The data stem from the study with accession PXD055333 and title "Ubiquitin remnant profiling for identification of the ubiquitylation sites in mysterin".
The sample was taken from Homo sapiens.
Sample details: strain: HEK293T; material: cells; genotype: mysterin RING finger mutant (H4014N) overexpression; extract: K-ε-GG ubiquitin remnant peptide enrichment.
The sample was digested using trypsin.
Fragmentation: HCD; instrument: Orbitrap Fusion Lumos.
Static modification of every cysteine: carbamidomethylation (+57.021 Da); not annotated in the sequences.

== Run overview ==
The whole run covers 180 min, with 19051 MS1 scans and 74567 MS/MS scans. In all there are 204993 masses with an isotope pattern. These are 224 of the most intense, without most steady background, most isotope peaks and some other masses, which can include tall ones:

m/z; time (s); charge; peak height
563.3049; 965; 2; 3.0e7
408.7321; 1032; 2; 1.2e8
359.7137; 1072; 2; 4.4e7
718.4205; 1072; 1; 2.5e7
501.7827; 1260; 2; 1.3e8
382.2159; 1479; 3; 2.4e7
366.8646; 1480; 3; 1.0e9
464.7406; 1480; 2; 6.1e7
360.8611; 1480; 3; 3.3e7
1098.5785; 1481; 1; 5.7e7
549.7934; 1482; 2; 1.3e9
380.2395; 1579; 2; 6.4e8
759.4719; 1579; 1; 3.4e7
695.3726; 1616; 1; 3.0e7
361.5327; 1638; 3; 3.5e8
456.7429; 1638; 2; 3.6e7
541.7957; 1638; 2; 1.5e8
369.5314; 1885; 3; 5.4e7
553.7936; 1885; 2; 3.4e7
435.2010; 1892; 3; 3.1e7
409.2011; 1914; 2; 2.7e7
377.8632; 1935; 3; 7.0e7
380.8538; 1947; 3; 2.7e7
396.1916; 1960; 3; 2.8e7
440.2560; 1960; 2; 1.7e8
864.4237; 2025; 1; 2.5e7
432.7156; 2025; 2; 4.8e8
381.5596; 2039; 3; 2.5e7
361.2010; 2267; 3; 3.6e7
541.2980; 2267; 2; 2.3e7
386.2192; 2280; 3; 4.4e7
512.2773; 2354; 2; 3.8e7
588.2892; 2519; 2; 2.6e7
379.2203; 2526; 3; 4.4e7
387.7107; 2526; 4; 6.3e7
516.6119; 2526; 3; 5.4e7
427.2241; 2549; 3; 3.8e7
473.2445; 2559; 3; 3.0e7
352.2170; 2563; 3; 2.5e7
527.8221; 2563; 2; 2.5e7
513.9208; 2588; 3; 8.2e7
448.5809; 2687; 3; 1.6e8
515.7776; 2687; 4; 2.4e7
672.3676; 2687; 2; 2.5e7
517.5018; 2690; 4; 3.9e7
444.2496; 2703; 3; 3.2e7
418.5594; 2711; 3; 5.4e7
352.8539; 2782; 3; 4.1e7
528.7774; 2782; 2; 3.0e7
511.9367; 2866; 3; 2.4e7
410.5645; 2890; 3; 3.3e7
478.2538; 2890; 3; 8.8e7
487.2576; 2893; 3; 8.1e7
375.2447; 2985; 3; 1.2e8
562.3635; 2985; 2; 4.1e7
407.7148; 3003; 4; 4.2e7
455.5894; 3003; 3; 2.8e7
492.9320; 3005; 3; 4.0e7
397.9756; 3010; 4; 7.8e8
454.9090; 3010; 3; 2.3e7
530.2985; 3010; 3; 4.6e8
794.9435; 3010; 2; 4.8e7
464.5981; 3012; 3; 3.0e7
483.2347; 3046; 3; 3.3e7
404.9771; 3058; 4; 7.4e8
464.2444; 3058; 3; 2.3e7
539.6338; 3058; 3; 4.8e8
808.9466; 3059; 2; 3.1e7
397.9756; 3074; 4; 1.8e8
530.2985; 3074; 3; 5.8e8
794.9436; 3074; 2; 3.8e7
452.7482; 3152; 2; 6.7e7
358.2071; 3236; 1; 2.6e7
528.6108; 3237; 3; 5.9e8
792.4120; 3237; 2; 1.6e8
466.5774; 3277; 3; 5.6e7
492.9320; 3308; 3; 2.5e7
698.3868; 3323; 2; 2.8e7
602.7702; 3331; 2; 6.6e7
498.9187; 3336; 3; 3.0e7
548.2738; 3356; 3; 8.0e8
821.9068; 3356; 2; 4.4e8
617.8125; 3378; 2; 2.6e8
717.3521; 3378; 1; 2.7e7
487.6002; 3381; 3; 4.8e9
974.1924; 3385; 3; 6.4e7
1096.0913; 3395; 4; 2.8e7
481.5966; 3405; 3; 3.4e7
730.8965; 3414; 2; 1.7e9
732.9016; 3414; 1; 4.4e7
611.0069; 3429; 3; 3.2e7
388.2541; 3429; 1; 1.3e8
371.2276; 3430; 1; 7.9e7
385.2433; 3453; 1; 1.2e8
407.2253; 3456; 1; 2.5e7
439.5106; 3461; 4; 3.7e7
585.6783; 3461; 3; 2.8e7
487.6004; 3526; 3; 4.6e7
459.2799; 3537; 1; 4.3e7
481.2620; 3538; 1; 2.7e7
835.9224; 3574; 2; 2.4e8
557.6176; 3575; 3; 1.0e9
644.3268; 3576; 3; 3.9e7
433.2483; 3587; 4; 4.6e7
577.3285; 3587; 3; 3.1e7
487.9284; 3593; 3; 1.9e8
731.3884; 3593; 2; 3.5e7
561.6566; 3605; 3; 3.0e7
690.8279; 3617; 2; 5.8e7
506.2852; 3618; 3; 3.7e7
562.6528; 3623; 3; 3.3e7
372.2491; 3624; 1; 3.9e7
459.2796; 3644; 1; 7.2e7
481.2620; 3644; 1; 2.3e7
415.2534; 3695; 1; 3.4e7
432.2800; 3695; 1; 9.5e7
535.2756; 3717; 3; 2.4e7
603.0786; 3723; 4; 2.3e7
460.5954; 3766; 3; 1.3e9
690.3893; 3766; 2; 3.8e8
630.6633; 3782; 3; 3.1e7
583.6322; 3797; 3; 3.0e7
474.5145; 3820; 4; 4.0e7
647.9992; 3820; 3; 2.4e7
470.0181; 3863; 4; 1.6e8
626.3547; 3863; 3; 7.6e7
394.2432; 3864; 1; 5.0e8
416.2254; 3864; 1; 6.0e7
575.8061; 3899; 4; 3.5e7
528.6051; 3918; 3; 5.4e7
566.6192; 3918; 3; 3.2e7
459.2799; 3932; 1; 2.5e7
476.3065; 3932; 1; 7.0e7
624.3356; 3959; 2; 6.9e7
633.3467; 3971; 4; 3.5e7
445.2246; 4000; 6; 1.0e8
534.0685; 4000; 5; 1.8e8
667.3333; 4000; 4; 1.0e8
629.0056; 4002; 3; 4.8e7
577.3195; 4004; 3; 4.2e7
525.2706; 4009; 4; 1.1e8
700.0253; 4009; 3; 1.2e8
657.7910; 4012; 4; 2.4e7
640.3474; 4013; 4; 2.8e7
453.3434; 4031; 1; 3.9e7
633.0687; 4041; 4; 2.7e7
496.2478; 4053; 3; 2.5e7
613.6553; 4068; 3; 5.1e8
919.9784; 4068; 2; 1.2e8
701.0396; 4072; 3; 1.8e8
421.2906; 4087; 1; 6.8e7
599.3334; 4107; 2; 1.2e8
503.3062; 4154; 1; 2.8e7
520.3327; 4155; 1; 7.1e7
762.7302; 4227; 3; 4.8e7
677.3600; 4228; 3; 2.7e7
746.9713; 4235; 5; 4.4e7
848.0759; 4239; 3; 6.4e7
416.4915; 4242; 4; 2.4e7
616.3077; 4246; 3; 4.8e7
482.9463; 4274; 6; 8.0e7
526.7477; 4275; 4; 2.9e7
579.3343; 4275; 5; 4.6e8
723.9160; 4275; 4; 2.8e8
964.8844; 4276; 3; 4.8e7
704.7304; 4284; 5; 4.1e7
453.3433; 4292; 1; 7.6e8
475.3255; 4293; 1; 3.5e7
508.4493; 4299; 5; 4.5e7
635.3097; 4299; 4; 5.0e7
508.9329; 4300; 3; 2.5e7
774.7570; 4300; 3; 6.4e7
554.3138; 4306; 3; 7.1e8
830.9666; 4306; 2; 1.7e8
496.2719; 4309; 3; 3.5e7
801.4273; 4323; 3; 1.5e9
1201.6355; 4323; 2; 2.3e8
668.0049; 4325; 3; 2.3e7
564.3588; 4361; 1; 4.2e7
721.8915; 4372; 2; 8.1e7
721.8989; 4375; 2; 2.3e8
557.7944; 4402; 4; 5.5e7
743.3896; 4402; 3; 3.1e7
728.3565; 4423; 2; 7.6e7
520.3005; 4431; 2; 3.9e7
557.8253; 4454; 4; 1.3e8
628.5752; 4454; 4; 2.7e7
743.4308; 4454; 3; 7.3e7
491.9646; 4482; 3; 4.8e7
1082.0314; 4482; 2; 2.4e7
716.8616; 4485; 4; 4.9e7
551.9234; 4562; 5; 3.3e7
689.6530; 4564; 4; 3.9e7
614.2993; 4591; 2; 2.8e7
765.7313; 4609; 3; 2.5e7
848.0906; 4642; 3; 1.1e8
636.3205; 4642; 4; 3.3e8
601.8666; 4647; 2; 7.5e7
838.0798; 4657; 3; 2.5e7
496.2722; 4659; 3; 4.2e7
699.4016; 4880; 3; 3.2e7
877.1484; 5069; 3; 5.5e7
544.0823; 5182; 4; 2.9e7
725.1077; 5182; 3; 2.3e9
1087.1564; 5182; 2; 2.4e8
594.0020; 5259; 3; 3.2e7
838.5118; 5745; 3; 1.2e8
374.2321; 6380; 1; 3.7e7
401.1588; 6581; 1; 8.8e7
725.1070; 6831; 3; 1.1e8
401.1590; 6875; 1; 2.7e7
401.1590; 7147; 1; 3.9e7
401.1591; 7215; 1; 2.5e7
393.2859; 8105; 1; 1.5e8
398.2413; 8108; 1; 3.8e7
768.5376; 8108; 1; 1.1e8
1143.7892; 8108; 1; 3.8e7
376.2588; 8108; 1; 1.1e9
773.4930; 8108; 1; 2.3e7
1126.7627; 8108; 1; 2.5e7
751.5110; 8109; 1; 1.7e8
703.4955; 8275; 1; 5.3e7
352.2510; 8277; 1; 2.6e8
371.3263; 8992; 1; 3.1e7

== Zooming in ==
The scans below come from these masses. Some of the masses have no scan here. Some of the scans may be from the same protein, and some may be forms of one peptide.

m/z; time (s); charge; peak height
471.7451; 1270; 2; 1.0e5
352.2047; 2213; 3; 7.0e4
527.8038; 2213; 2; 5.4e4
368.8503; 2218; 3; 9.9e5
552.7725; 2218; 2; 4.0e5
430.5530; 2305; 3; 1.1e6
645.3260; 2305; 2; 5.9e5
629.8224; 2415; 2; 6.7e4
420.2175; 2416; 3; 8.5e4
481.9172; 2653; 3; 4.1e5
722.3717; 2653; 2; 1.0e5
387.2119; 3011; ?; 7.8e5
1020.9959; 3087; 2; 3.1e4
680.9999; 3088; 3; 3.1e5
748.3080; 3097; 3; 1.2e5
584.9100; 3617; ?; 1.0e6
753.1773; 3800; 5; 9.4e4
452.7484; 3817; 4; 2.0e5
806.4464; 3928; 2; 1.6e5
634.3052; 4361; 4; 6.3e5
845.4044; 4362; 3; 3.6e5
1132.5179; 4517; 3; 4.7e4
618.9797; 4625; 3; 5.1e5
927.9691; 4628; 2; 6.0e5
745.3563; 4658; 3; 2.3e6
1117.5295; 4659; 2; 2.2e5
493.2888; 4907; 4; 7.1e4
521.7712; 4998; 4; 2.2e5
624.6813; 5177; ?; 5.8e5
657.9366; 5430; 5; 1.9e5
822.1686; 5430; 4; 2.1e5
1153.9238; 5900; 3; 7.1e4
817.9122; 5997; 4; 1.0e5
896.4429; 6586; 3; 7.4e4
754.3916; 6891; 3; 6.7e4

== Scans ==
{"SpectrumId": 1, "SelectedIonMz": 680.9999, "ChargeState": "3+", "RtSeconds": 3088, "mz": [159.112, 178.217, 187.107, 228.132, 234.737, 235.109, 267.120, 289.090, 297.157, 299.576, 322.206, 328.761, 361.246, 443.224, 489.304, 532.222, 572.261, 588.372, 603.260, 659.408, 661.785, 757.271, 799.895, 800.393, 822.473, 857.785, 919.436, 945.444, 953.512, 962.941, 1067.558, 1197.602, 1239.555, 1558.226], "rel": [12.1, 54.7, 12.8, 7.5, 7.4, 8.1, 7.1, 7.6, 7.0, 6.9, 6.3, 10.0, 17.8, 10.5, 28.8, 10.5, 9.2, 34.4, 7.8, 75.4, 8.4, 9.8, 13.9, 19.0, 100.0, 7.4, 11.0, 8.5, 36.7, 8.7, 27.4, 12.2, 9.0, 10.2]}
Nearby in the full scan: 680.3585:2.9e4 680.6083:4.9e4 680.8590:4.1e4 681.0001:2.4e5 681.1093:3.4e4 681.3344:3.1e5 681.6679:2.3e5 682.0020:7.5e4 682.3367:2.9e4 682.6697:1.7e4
Candidate sequences:
1. VSQQCK[+114.0429]ENMYAVQTLK	99%
Source protein: Epsin-1 (EPN1, Q9Y6I3)
Labelled peaks:
a2 159.112
b2 187.107
int. YA 235.109
b3-18 297.157
y3 361.246
b4 443.224
y4 489.304
int. CK[+114.0429]E 532.222
y5 588.372
b5 603.260
y6 659.408
y12^2+ 799.895
y12^2+ isotope 800.393
y7 822.473
y14-17^2+ 919.436
y8 953.512
y15-17^2+ 962.941
y9 1067.558

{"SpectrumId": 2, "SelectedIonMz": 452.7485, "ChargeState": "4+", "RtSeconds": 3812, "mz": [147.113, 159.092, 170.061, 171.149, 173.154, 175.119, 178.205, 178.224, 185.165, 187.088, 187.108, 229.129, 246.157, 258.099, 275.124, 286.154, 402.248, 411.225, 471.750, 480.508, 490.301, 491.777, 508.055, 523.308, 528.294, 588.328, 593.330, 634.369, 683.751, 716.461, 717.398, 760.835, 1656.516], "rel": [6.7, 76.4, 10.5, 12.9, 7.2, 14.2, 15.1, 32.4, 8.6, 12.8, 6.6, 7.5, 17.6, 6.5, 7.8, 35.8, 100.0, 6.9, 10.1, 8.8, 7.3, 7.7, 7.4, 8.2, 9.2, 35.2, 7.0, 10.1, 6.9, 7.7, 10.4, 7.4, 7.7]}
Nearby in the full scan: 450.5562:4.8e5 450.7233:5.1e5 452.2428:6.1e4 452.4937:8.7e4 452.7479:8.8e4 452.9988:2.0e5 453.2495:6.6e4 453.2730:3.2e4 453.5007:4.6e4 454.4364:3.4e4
Candidate sequences:
1. HHSK[+114.0429]LLVSGFWGVAR	90%
Source protein: 7-dehydrocholesterol reductase (DHCR7, Q9UBM7)
Labelled peaks:
W immonium 159.092
y1 175.119
int. VS 187.108
y2-17 229.129
y2 246.157
b2 275.124
y5-17^2+ 286.154
y4 402.248
b9-18^2+ 528.294
y5 588.328

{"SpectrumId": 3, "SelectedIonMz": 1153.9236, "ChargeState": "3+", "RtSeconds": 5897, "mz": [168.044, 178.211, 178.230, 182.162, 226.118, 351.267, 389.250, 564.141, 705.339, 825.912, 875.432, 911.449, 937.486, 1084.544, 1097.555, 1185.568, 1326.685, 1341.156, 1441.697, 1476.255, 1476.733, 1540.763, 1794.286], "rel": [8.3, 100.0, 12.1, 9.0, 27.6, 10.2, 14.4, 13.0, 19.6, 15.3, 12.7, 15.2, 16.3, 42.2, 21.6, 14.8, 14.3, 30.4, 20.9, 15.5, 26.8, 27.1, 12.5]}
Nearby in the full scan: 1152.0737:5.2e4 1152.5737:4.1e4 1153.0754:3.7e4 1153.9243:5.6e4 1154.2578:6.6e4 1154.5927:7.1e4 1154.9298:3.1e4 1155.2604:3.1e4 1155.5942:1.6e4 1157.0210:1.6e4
Candidate sequences:
1. GLPQLGTLGAGNHYAEIQVVDEIFNEYAAK[+114.0429]K	60%
Source protein: RNA-splicing ligase RtcB homolog (RTCB, Q9Y3I0), if the peptide is right
Labelled peaks:
y2 389.250
y14-18^2+ 875.432
y7 937.486
y8 1084.544
y10 1326.685
y11 1441.697
y26^2+ 1476.255
y12 1540.763

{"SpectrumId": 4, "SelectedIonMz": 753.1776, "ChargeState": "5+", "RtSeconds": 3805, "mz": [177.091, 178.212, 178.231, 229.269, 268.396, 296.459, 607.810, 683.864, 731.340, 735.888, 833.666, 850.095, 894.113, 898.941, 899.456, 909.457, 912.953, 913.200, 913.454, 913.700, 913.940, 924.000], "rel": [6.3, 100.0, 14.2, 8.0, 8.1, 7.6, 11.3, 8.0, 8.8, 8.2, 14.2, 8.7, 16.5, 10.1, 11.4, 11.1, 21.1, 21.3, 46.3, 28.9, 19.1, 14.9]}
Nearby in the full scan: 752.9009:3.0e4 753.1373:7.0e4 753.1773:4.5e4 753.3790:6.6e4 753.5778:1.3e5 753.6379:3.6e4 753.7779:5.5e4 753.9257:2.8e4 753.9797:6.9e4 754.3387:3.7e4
Candidate sequences: unknown

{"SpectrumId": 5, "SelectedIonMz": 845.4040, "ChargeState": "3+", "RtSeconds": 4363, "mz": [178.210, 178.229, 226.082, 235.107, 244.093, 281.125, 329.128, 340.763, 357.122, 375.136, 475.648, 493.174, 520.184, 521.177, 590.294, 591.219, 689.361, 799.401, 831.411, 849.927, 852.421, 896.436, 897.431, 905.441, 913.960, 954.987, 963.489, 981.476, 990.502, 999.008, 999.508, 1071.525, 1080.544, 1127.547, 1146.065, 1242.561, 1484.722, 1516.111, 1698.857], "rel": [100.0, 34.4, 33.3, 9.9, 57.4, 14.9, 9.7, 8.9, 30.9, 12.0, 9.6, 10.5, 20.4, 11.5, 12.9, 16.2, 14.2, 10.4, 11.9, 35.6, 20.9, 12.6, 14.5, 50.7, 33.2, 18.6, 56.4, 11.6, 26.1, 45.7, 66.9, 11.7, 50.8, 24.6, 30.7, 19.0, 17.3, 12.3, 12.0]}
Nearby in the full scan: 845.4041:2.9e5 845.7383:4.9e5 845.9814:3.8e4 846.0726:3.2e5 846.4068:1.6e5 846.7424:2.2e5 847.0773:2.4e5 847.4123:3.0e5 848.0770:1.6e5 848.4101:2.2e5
Candidate sequences:
1. ENMYAVQTLK[+114.0429]DFQYVDRDGK	99%
Source protein: Epsin-1 (EPN1, Q9Y6I3)
Labelled peaks:
b2-18 226.082
int. YA 235.107
b2 244.093
b3-18 357.122
b3 375.136
b4-18 520.184
b4-17 521.177
y5 590.294
b5-18 591.219
y6 689.361
y12^2+ 799.401
y13^2+ 849.927
y7 852.421
y14-17^2+ 905.441
y14^2+ 913.960
y15-17^2+ 954.987
y15^2+ 963.489
y16-17^2+ 990.502
y16^2+ 999.008
y16^2+ isotope 999.508
y17-18^2+ 1071.525
y17^2+ 1080.544
y9 1127.547
y18^2+ 1146.065
y10 1242.561
y11 1484.722
y13 1698.857

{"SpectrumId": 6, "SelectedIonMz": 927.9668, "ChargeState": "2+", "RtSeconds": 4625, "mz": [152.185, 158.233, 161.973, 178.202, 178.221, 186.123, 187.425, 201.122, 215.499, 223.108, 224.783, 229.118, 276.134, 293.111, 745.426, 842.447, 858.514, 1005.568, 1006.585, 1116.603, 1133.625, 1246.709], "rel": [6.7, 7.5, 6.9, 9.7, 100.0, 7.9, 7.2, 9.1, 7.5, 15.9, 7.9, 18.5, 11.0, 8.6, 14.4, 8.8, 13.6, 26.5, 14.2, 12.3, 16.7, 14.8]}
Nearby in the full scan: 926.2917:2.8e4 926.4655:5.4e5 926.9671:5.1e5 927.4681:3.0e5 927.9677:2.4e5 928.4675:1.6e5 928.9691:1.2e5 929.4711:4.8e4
Candidate sequences:
1. SYNDELQFLEK[+114.0429]INK	85%
Source protein: RNA-splicing ligase RtcB homolog (RTCB, Q9Y3I0)
Labelled peaks:
a2 223.108
y7 1005.568
y8-17 1116.603
y8 1133.625
y9 1246.709

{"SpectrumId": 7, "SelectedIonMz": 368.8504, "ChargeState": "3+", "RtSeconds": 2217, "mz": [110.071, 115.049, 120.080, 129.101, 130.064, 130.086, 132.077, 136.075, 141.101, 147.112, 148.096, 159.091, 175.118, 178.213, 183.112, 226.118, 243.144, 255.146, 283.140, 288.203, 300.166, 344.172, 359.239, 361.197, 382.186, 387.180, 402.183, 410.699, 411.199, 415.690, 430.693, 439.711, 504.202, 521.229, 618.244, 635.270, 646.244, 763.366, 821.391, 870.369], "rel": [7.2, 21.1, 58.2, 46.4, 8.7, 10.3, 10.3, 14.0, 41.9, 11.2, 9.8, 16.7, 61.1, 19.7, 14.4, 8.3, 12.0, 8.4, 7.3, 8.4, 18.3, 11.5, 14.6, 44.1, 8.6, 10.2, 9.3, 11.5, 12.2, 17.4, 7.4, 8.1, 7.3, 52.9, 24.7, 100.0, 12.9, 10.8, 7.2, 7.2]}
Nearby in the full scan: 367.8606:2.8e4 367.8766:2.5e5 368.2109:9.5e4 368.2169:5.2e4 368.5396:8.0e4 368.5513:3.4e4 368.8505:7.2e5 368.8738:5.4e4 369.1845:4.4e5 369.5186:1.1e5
Candidate sequences:
1. INK[+114.0429]NCWR	98%
Source protein: RNA-splicing ligase RtcB homolog (RTCB, Q9Y3I0)
Labelled peaks:
W immonium 159.091
y1 175.118
y2-17 344.172
y2 361.197
y5-17^2+ 430.693
y3-17 504.202
y3 521.229
y4-17 618.244
y4 635.270

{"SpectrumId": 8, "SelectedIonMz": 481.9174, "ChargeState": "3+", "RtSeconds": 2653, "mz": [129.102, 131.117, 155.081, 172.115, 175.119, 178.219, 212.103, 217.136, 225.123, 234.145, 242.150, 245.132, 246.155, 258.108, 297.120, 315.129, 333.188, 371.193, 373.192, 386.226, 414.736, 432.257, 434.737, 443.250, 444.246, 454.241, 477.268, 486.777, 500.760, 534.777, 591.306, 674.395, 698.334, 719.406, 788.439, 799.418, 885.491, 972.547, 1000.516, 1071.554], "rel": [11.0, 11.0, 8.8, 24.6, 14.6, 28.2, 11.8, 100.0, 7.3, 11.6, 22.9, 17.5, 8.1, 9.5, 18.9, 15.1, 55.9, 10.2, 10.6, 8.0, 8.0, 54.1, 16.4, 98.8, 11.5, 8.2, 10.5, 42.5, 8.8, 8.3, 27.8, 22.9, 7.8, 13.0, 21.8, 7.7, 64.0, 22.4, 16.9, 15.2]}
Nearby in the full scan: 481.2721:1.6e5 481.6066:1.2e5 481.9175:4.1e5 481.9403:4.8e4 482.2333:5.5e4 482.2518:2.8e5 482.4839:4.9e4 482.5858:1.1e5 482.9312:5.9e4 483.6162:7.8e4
Candidate sequences:
1. MLQADPNK[+114.0429]VSAR	99%
Source protein: RNA-splicing ligase RtcB homolog (RTCB, Q9Y3I0)
Labelled peaks:
y1 175.119
int. PN 212.103
a2 217.136
int. LQ 242.150
b2 245.132
y2 246.155
int. QAD 315.129
y3 333.188
b3 373.192
y4 432.257
y7-17^2+ 434.737
y7^2+ 443.250
int. PNK[+114.0429] 454.241
y8^2+ 500.760
y10-18^2+ 591.306
y5 674.395
y6 788.439
y7 885.491
y8 1000.516
y9 1071.554

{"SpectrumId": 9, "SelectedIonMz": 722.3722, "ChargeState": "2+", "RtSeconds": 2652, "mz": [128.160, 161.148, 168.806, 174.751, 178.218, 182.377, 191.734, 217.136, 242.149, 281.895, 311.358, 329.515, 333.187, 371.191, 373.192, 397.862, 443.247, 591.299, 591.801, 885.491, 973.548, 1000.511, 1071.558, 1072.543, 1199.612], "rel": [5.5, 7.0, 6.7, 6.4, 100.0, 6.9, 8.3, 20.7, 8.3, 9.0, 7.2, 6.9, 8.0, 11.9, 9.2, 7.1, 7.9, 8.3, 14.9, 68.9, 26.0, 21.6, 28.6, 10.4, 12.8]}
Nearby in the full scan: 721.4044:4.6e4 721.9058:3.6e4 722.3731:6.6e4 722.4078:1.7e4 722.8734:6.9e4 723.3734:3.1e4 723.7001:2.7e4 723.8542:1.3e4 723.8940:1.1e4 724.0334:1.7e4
Same neutral mass as scan 8, at another charge and at about the same time. The peaks in common include scan 8's b3, y3, y7, y7^2+, y8 and y9.
Candidate sequences:
1. MLQADPNK[+114.0429]VSAR	90%
Source protein: RNA-splicing ligase RtcB homolog (RTCB, Q9Y3I0)
Labelled peaks:
a2 217.136
int. LQ 242.149
y3 333.187
b3 373.192
y7^2+ 443.247
y10-18^2+ 591.299
y10-17^2+ 591.801
y7 885.491
y8 1000.511
y9 1071.558
y10 1199.612

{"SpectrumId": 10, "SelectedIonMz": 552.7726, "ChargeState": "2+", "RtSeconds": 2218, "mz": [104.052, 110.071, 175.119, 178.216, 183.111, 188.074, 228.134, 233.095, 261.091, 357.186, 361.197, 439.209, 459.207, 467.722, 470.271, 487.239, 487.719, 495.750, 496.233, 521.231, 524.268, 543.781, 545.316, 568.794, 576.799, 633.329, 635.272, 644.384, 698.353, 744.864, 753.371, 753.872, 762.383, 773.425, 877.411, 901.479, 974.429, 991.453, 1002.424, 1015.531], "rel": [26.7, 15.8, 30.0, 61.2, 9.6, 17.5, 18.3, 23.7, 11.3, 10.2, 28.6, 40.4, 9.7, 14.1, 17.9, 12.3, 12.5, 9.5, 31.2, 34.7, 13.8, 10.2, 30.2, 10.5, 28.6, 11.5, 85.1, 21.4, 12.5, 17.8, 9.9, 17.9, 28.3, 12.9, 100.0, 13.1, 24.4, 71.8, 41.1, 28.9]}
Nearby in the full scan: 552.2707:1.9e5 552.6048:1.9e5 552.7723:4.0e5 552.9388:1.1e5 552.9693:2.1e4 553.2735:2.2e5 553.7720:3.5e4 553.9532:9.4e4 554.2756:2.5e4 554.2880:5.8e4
Same neutral mass as scan 7, at another charge and at about the same time. The peaks in common include scan 7's y1, y2, y3 and y4.
Candidate sequences:
1. INK[+114.0429]NCWR	99%
Source protein: RNA-splicing ligase RtcB homolog (RTCB, Q9Y3I0)
Labelled peaks:
y1 175.119
b2 228.134
int. NK[+114.0429] 357.186
y2 361.197
y5^2+ 439.209
b3 470.271
y6-17^2+ 487.719
y6^2+ 496.233
y3 521.231
y4 635.272
y5 877.411
y6-17 974.429
y6 991.453

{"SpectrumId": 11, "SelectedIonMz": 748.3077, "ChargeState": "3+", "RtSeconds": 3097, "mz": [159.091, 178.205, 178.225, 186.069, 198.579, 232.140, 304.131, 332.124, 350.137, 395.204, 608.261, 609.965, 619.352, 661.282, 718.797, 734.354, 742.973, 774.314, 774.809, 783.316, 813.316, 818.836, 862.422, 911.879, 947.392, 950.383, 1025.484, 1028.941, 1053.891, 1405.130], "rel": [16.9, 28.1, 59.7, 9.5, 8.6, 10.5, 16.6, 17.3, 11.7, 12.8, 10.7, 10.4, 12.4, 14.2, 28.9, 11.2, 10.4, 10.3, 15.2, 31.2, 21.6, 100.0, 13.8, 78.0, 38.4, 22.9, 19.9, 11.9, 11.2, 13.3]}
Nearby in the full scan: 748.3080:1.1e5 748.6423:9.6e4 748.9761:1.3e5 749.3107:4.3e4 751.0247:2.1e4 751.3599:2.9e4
Candidate sequences:
1. EGYAWAEDK[+114.0429]EHCEEYGR	99%
Source protein: RNA-splicing ligase RtcB homolog (RTCB, Q9Y3I0)
Labelled peaks:
W immonium 159.091
y2 232.140
b3-18 332.124
b3 350.137
y3 395.204
y9^2+ 661.282
y10^2+ 718.797
y11-18^2+ 774.314
y11-17^2+ 774.809
y11^2+ 783.316
y6 813.316
y12^2+ 818.836
y13^2+ 911.879
y14^2+ 947.392
y7 950.383
y15^2+ 1028.941

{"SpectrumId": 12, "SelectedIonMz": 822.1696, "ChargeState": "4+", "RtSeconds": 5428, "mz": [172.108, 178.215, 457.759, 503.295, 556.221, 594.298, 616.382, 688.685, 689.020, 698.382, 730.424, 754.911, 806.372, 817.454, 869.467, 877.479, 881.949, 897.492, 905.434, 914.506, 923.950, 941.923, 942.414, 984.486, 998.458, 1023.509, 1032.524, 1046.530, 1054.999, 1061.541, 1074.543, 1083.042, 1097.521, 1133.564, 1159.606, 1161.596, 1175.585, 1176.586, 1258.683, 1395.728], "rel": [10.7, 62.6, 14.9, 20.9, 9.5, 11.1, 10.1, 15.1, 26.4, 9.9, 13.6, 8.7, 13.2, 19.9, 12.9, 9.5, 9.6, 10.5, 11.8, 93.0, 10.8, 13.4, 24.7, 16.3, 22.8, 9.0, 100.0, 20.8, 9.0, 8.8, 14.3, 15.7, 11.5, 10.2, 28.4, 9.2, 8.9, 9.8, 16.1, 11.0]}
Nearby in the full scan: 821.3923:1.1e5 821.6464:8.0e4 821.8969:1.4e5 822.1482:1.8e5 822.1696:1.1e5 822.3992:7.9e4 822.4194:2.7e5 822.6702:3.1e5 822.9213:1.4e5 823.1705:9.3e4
Candidate sequences:
1. QAFAK[+114.0429]VFNTTPDDLDLHVIYDVSHNIAK	90%
Source protein: RNA-splicing ligase RtcB homolog (RTCB, Q9Y3I0)
Labelled peaks:
a2 172.108
y18^3+ 688.685
y18^3+ isotope 689.020
y12^2+ 698.382
y13^2+ 754.911
b26^3+ 1023.509
y18^2+ 1032.524
y9 1046.530
y19-17^2+ 1074.543
y19^2+ 1083.042
y20^2+ 1133.564
y10 1159.606
y11 1258.683
y12 1395.728

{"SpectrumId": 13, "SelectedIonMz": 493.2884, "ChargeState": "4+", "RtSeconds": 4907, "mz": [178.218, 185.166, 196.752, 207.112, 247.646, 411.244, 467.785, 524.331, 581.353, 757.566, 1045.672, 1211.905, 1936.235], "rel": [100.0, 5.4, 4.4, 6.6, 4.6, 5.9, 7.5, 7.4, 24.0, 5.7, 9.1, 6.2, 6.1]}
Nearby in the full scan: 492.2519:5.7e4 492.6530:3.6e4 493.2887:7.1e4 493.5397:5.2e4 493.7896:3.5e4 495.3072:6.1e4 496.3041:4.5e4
Candidate sequences:
1. LPAADVK[+114.0429]NIIFFVRPR	90%
Source protein: Vacuolar protein sorting-associated protein 33A (VPS33A, Q96AX1)
Labelled peaks:
y6^2+ 411.244
y7^2+ 467.785
y8^2+ 524.331
y9^2+ 581.353

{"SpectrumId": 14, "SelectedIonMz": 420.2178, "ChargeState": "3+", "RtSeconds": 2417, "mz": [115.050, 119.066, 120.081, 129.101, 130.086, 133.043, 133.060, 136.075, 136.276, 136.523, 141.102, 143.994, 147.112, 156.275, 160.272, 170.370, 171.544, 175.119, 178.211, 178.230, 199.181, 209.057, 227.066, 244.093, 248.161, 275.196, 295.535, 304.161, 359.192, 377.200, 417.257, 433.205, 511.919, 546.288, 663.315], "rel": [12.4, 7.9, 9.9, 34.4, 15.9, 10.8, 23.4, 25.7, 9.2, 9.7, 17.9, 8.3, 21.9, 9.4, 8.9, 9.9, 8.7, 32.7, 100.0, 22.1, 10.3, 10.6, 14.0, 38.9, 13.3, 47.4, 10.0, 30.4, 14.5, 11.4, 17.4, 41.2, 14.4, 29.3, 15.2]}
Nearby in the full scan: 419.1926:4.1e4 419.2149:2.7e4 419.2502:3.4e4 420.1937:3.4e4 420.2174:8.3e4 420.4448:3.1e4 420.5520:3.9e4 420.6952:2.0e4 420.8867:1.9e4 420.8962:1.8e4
Candidate sequences:
1. DQVQK[+114.0429]LEER	99%
Source protein: Centrosome-associated protein CEP250 (CEP250, Q9BV73)
Labelled peaks:
y1 175.119
b2-17 227.066
b2 244.093
y2 304.161
y3 433.205
y4 546.288

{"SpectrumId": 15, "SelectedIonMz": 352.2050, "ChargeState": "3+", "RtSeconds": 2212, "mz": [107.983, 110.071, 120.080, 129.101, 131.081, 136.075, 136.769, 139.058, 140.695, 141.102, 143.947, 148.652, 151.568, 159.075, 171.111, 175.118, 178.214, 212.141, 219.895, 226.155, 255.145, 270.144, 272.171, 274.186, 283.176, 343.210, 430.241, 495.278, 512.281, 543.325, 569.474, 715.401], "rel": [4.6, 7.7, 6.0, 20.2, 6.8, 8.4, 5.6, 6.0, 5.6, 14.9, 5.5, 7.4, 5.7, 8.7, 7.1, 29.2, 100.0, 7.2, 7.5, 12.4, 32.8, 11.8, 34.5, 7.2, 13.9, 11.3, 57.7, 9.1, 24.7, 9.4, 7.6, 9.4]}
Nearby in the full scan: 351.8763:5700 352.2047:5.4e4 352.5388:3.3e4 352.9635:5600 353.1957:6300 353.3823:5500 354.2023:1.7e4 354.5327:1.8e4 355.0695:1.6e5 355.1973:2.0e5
Candidate sequences:
1. K[+114.0429]PTALSAPR	99%
Source protein: MOB kinase activator 3A (MOB3A, Q96BX8)
Labelled peaks:
int. SA-28 131.081
int. SA 159.075
y1 175.118
y2-17 255.145
int. PTA 270.144
y2 272.171
y3 343.210
y4 430.241
b4 512.281
y5 543.325
y7 715.401

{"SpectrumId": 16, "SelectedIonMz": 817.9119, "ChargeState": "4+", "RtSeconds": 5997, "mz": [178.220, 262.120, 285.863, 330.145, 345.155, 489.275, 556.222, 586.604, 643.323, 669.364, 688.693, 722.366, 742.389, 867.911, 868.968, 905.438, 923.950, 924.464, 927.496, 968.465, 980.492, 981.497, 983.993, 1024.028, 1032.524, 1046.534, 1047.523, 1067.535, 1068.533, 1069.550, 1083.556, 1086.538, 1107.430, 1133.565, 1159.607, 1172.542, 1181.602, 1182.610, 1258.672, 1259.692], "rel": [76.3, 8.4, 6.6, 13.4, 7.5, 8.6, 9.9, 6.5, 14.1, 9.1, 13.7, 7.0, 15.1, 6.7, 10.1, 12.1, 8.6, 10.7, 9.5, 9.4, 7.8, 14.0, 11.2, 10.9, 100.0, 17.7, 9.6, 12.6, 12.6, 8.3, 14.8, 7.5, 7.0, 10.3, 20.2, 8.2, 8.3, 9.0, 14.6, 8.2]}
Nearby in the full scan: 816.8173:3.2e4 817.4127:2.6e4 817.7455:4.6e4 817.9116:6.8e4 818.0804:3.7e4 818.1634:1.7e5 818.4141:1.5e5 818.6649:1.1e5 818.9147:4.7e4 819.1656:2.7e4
Against scan 12, the neutral mass is about 17.03 Da lighter. The peaks in common include scan 12's y9, y10, y11, y18^2+, y18^3+ and y20^2+.
Candidate sequences:
1. [-17.0265]-QAFAK[+114.0429]VFNTTPDDLDLHVIYDVSHNIAK	90%
Source protein: RNA-splicing ligase RtcB homolog (RTCB, Q9Y3I0)
Labelled peaks:
int. FN 262.120
b3 330.145
int. PDDLD 556.222
b5 643.323
y6 669.364
y18^3+ 688.693
y19^3+ 722.366
b6 742.389
y15^2+ 868.968
y25^3+ 980.492
y17^2+ 983.993
y18-17^2+ 1024.028
y18^2+ 1032.524
y9 1046.534
b9-18 1086.538
y20^2+ 1133.565
y10 1159.607
y21-18^2+ 1181.602
y11 1258.672

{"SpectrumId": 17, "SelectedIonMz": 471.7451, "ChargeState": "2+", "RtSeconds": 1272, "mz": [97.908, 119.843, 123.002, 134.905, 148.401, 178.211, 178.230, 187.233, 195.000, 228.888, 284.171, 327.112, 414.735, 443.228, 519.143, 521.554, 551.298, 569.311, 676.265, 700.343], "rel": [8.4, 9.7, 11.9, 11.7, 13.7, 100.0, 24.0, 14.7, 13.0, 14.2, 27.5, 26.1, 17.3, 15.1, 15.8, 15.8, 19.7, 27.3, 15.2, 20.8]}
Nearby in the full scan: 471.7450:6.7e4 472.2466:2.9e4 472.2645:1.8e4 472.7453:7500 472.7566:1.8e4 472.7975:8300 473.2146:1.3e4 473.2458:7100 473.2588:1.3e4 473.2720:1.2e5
Candidate sequences:
1. K[+114.0429]MGIDHK	99%
Source protein: RNA-splicing ligase RtcB homolog (RTCB, Q9Y3I0)
Labelled peaks:
y2 284.171
y5-18 551.298
y5 569.311
y6 700.343

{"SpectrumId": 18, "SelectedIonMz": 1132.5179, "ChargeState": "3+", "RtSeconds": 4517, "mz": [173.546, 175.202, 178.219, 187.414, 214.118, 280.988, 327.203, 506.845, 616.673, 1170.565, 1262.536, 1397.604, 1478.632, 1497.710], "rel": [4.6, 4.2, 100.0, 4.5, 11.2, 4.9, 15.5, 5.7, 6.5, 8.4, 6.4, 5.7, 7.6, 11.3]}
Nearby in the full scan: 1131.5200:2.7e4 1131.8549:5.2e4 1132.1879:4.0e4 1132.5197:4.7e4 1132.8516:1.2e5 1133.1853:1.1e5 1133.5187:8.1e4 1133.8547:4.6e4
Candidate sequences:
1. VNLIYGTISDGCTEQSCPVMSGGPK[+114.0429]YEYR	60%
Source protein: MOB kinase activator 3A (MOB3A, Q96BX8), if the peptide is right
Labelled peaks:
b2 214.118
b3 327.203
y9 1170.565
y25^2+ 1478.632
y12 1497.710

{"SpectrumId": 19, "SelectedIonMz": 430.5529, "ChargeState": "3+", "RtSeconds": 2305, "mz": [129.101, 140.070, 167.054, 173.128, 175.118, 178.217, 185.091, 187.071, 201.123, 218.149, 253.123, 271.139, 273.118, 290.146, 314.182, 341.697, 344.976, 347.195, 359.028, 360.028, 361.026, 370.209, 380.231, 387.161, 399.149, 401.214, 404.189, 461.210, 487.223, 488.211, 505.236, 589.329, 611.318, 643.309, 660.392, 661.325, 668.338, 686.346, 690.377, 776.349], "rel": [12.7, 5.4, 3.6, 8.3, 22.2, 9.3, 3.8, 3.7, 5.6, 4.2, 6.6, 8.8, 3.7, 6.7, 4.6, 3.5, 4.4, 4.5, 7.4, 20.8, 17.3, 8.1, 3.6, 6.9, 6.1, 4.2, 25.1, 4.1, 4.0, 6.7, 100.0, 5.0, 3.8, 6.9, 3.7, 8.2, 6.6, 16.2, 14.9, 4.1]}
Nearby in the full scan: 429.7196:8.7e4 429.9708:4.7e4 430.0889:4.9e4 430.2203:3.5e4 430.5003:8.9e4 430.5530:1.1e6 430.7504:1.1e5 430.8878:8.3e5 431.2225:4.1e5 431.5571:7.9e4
Candidate sequences:
1. AK[+114.0429]SLDGVTNDR	99%
Source protein: 7-dehydrocholesterol reductase (DHCR7, Q9UBM7)
Labelled peaks:
int. SL-28 173.128
y1 175.118
int. SL 201.123
y4^2+ 253.123
y2-17 273.118
y2 290.146
b2 314.182
y3-17 387.161
b3 401.214
y3 404.189
y4-18 487.223
y4-17 488.211
y4 505.236
b5-18 611.318
y6-18 643.309
y6 661.325
b6-18 668.338
b6 686.346
y7 776.349

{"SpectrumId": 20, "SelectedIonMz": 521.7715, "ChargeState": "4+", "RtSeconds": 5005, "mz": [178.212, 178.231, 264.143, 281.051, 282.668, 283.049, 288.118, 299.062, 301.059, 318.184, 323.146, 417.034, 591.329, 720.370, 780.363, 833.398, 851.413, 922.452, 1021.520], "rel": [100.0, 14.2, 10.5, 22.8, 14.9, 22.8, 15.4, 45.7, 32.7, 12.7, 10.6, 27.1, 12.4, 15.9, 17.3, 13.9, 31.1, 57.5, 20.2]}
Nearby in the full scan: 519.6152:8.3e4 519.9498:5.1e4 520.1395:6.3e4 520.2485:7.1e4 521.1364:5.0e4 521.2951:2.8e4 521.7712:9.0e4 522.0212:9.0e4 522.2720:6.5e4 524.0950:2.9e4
Candidate sequences:
1. GLGHQVATDALVAMEK[+114.0429]AMK	90%
Source protein: RNA-splicing ligase RtcB homolog (RTCB, Q9Y3I0)
Labelled peaks:
int. ATD 288.118
int. GHQ 323.146
y4 591.329
y5 720.370
y6-18 833.398
y6 851.413
y7 922.452
y8 1021.520

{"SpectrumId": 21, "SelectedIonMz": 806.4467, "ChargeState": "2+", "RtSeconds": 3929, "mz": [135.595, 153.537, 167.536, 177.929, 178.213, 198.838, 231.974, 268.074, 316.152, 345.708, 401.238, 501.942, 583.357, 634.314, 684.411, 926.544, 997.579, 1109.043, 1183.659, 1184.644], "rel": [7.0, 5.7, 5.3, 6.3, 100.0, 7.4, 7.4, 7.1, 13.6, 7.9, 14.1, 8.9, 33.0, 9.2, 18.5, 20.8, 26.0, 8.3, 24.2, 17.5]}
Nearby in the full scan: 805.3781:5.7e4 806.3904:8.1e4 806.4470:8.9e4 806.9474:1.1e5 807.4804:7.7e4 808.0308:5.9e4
Candidate sequences:
1. LSDIWAK[+114.0429]TPPITR	99%
Source protein: 7-dehydrocholesterol reductase (DHCR7, Q9UBM7)
Labelled peaks:
b3 316.152
y5 583.357
y6 684.411
y7 926.544
y8 997.579
y9 1183.659

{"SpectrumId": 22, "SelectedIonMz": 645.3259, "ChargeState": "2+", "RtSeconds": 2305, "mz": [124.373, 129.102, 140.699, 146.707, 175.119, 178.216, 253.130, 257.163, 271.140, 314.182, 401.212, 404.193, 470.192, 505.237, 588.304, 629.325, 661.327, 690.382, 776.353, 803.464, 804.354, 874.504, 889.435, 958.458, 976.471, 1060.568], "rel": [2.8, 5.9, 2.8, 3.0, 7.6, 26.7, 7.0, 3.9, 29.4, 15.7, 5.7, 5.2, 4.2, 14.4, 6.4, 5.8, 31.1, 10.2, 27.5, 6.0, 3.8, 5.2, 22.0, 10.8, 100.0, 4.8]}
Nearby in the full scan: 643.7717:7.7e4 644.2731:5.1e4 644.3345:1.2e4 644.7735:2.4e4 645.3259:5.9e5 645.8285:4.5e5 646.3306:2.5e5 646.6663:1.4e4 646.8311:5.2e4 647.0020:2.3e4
The same neutral mass as scan 19, at another charge and at about the same time. The peaks in common include scan 19's b2, b3, y1, y3, y4, y6 and y7.
Candidate sequences:
1. AK[+114.0429]SLDGVTNDR	99%
Source protein: 7-dehydrocholesterol reductase (DHCR7, Q9UBM7)
Labelled peaks:
y1 175.119
b2 314.182
b3 401.212
y3 404.193
y4 505.237
b5 629.325
y6 661.327
y7 776.353
y8 889.435
y9-18 958.458
y9 976.471

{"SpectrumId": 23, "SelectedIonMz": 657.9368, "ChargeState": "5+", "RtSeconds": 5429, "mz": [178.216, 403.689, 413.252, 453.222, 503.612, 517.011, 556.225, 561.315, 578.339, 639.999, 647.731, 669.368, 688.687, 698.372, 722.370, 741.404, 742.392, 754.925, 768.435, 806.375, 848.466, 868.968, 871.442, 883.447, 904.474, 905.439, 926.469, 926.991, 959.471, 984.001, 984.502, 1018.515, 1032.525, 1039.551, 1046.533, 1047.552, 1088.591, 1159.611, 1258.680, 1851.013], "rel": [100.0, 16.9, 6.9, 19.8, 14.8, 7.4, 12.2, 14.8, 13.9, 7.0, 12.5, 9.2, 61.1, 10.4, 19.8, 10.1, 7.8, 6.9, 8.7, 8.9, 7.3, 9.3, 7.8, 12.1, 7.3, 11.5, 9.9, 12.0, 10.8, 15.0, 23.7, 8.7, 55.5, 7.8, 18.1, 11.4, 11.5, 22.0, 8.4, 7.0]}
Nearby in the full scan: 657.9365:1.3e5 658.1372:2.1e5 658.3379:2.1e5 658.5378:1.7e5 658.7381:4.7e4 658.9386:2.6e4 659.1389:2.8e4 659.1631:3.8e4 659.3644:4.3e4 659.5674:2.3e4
The same neutral mass as scan 12, at another charge and at about the same time. The peaks in common include that scan's y9, y10, y11, y12^2+, y13^2+, y18^2+ and y18^3+.
Candidate sequences:
1. QAFAK[+114.0429]VFNTTPDDLDLHVIYDVSHNIAK	90%
Source protein: RNA-splicing ligase RtcB homolog (RTCB, Q9Y3I0)
Labelled peaks:
int. AK[+114.0429]V 413.252
y13^3+ 503.612
int. PDDLD 556.225
y6 669.368
y18^3+ 688.687
y12^2+ 698.372
y19^3+ 722.370
b6-18 741.404
b6-17 742.392
y13^2+ 754.925
y7 768.435
y15^2+ 868.968
y16^2+ 926.469
y17^2+ 984.001
y17^2+ isotope 984.502
y18^2+ 1032.525
y9 1046.533
y10 1159.611
y11 1258.680

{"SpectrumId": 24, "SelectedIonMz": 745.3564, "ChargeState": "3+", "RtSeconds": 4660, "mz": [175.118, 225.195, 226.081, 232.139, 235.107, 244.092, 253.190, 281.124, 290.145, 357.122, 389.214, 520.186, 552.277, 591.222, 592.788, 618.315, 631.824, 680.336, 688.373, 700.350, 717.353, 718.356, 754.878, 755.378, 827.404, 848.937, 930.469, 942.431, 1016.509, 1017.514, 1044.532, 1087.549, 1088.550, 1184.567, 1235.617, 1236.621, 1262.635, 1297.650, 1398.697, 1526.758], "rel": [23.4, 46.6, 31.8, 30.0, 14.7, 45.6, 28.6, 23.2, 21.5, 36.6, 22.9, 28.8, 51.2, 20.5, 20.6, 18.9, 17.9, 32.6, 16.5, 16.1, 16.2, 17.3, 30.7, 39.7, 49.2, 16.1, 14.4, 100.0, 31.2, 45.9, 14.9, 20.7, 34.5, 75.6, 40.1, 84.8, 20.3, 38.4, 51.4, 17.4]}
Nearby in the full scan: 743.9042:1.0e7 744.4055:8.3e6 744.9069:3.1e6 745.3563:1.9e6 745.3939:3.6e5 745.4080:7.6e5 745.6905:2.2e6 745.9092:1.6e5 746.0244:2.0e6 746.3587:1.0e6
Compared with scan 5, this peptide measures about 300.14 Da lighter. The peaks in common include that scan's b2. Shifted by that mass: that scan's y5 to 290.145 (y2 here), y6 to 389.214 (y3 here), y7 to 552.277 (y4 here), y9 to 827.404 (y6 here), y10 to 942.431 (y7 here).
Candidate sequences:
1. ENMYAVQTLK[+114.0429]DFQYVDR	99%
Source protein: Epsin-1 (EPN1, Q9Y6I3)
Labelled peaks:
y1 175.118
b2-18 226.081
int. YA 235.107
b2 244.092
y2 290.145
b3-18 357.122
y3 389.214
b4-18 520.186
y4 552.277
b5-18 591.222
y8^2+ 592.788
y5 680.336
y11-18^2+ 754.878
y11-18^2+ isotope 755.378
y6 827.404
y13^2+ 848.937
y14^2+ 930.469
y7 942.431
y8 1184.567
y9 1297.650
y10 1398.697
y11 1526.758

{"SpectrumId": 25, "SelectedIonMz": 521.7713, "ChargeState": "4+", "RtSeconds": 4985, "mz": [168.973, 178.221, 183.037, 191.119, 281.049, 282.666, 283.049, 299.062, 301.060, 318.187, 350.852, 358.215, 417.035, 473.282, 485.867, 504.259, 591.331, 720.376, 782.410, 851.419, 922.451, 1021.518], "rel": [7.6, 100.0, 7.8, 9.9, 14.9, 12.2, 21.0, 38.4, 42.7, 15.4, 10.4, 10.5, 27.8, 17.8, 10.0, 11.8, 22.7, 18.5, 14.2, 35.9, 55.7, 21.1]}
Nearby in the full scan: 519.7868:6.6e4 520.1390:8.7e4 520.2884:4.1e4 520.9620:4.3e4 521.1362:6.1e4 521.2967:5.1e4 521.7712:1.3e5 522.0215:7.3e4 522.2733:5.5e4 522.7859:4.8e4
Same precursor as scan 20 and at about the same time. Shared peaks include that scan's y4, y5, y6, y7 and y8.
Candidate sequences:
1. GLGHQVATDALVAMEK[+114.0429]AMK	90%
Source protein: RNA-splicing ligase RtcB homolog (RTCB, Q9Y3I0)
Labelled peaks:
y4 591.331
y5 720.376
y6 851.419
y7 922.451
y8 1021.518

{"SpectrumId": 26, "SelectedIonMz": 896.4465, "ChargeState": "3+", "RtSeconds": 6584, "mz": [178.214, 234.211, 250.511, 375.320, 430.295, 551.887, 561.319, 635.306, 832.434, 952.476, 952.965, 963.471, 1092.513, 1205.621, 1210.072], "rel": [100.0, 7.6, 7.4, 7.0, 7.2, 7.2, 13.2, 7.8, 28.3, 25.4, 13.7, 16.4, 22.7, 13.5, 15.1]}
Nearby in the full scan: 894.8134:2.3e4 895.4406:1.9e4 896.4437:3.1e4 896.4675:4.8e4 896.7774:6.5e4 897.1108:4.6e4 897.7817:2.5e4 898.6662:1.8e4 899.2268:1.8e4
Candidate sequences:
1. GVIPMNAK[+114.0429]DLEEALEMGVDWSLR	60%
Source protein: RNA-splicing ligase RtcB homolog (RTCB, Q9Y3I0), if the peptide is right
Labelled peaks:
y4 561.319
y7 832.434
y8 963.471
y9 1092.513
y10 1205.621

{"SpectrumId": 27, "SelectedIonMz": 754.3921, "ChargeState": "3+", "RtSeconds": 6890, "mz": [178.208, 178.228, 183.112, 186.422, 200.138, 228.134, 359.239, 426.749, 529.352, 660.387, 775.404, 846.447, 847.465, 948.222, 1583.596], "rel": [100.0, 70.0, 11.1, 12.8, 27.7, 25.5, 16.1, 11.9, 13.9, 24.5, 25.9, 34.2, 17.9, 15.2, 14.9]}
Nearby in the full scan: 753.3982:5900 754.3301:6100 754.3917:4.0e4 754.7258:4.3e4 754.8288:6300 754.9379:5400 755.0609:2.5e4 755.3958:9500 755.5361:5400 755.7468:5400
Candidate sequences:
1. NLDFQDVLDK[+114.0429]LADMGIAIR	90%
Source protein: RNA-splicing ligase RtcB homolog (RTCB, Q9Y3I0)
Labelled peaks:
a2 200.138
b2 228.134
y3 359.239
y5 529.352
y6 660.387
y7 775.404
y8 846.447

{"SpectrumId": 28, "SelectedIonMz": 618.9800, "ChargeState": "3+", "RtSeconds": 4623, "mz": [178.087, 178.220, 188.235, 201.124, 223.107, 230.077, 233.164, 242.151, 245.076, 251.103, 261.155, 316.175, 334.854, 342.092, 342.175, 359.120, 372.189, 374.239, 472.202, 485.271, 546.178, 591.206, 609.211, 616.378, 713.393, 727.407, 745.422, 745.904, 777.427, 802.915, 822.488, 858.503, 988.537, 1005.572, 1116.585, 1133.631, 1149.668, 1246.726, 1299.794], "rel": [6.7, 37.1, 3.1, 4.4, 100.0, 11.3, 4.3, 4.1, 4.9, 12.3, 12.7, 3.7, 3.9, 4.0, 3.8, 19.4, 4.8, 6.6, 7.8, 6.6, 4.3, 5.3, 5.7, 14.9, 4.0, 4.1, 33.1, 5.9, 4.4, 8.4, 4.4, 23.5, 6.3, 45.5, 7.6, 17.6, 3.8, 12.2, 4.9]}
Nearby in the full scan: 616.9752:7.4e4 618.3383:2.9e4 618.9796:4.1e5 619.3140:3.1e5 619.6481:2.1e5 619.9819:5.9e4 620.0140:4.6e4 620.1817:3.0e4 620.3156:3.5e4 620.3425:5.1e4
Same neutral mass as scan 6, at another charge and at about the same time. Recurring here: scan 6's y7, y8 and y9.
Candidate sequences:
1. SYNDELQFLEK[+114.0429]INK	99%
Source protein: RNA-splicing ligase RtcB homolog (RTCB, Q9Y3I0)
Labelled peaks:
a2 223.107
int. ND 230.077
int. LQ 242.151
int. DE 245.076
b2 251.103
y2 261.155
int. NDE 359.120
int. EK[+114.0429] 372.189
y3 374.239
int. NDEL 472.202
int. LEK[+114.0429] 485.271
b5-18 591.206
b5 609.211
y4 616.378
y5-18 727.407
y5 745.422
y11^2+ 745.904
y12^2+ 802.915
y6 858.503
y7-17 988.537
y7 1005.572
y8 1133.631
y9 1246.726

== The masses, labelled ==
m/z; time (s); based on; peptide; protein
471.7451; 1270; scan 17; K[+114.0429]MGIDHK; RTCB
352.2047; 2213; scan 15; K[+114.0429]PTALSAPR; MOB3A
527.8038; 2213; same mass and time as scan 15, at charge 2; K[+114.0429]PTALSAPR; MOB3A
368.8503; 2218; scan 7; INK[+114.0429]NCWR; RTCB
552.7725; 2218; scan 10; INK[+114.0429]NCWR; RTCB
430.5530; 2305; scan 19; AK[+114.0429]SLDGVTNDR; DHCR7
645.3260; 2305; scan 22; AK[+114.0429]SLDGVTNDR; DHCR7
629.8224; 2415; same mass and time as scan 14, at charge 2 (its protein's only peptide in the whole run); DQVQK[+114.0429]LEER; CEP250 (rests on one peptide)
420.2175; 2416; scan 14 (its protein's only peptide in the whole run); DQVQK[+114.0429]LEER; CEP250 (rests on one peptide)
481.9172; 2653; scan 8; MLQADPNK[+114.0429]VSAR; RTCB
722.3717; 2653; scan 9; MLQADPNK[+114.0429]VSAR; RTCB
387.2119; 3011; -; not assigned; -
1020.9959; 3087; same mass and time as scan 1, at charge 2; VSQQCK[+114.0429]ENMYAVQTLK; EPN1
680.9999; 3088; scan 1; VSQQCK[+114.0429]ENMYAVQTLK; EPN1
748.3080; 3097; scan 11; EGYAWAEDK[+114.0429]EHCEEYGR; RTCB
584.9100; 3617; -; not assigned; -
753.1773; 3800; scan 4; not assigned; -
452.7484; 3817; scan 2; HHSK[+114.0429]LLVSGFWGVAR; DHCR7
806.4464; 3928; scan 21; LSDIWAK[+114.0429]TPPITR; DHCR7
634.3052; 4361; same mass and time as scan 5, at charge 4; ENMYAVQTLK[+114.0429]DFQYVDRDGK; EPN1
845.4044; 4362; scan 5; ENMYAVQTLK[+114.0429]DFQYVDRDGK; EPN1
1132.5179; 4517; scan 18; VNLIYGTISDGCTEQSCPVMSGGPK[+114.0429]YEYR (uncertain); MOB3A, if the peptide is right
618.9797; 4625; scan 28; SYNDELQFLEK[+114.0429]INK; RTCB
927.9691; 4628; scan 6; SYNDELQFLEK[+114.0429]INK; RTCB
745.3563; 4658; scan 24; ENMYAVQTLK[+114.0429]DFQYVDR; EPN1
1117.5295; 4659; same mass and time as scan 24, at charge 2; ENMYAVQTLK[+114.0429]DFQYVDR; EPN1
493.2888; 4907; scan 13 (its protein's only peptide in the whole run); LPAADVK[+114.0429]NIIFFVRPR; VPS33A (rests on one peptide)
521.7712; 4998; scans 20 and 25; GLGHQVATDALVAMEK[+114.0429]AMK; RTCB
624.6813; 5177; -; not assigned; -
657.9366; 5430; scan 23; QAFAK[+114.0429]VFNTTPDDLDLHVIYDVSHNIAK; RTCB
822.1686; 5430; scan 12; QAFAK[+114.0429]VFNTTPDDLDLHVIYDVSHNIAK; RTCB
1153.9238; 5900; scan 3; GLPQLGTLGAGNHYAEIQVVDEIFNEYAAK[+114.0429]K (uncertain); RTCB, if the peptide is right
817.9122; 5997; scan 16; [-17.0265]-QAFAK[+114.0429]VFNTTPDDLDLHVIYDVSHNIAK; RTCB
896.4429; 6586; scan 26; GVIPMNAK[+114.0429]DLEEALEMGVDWSLR (uncertain); RTCB, if the peptide is right
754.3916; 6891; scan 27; NLDFQDVLDK[+114.0429]LADMGIAIR; RTCB

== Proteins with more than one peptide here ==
- Scans 1, 5 and 24: 3 peptides of Epsin-1 (EPN1, Q9Y6I3). These scans cover residues 92-117 of its 576 residues.
- Scans 2, 19, 21 and 22: 3 peptides of 7-dehydrocholesterol reductase (DHCR7, Q9UBM7). These scans cover residues 12-22, 82-94 and 390-404 of its 475 residues.
- Scans 6, 7, 8, 9, 10, 11, 12, 16, 17, 20, 23, 25, 27 and 28: 8 peptides of RNA-splicing ligase RtcB homolog (RTCB, Q9Y3I0). These scans cover residues 4-21, 182-210, 245-251, 264-282, 330-357 and 442-460 of its 505 residues. Scans 3 and 26 may belong here too.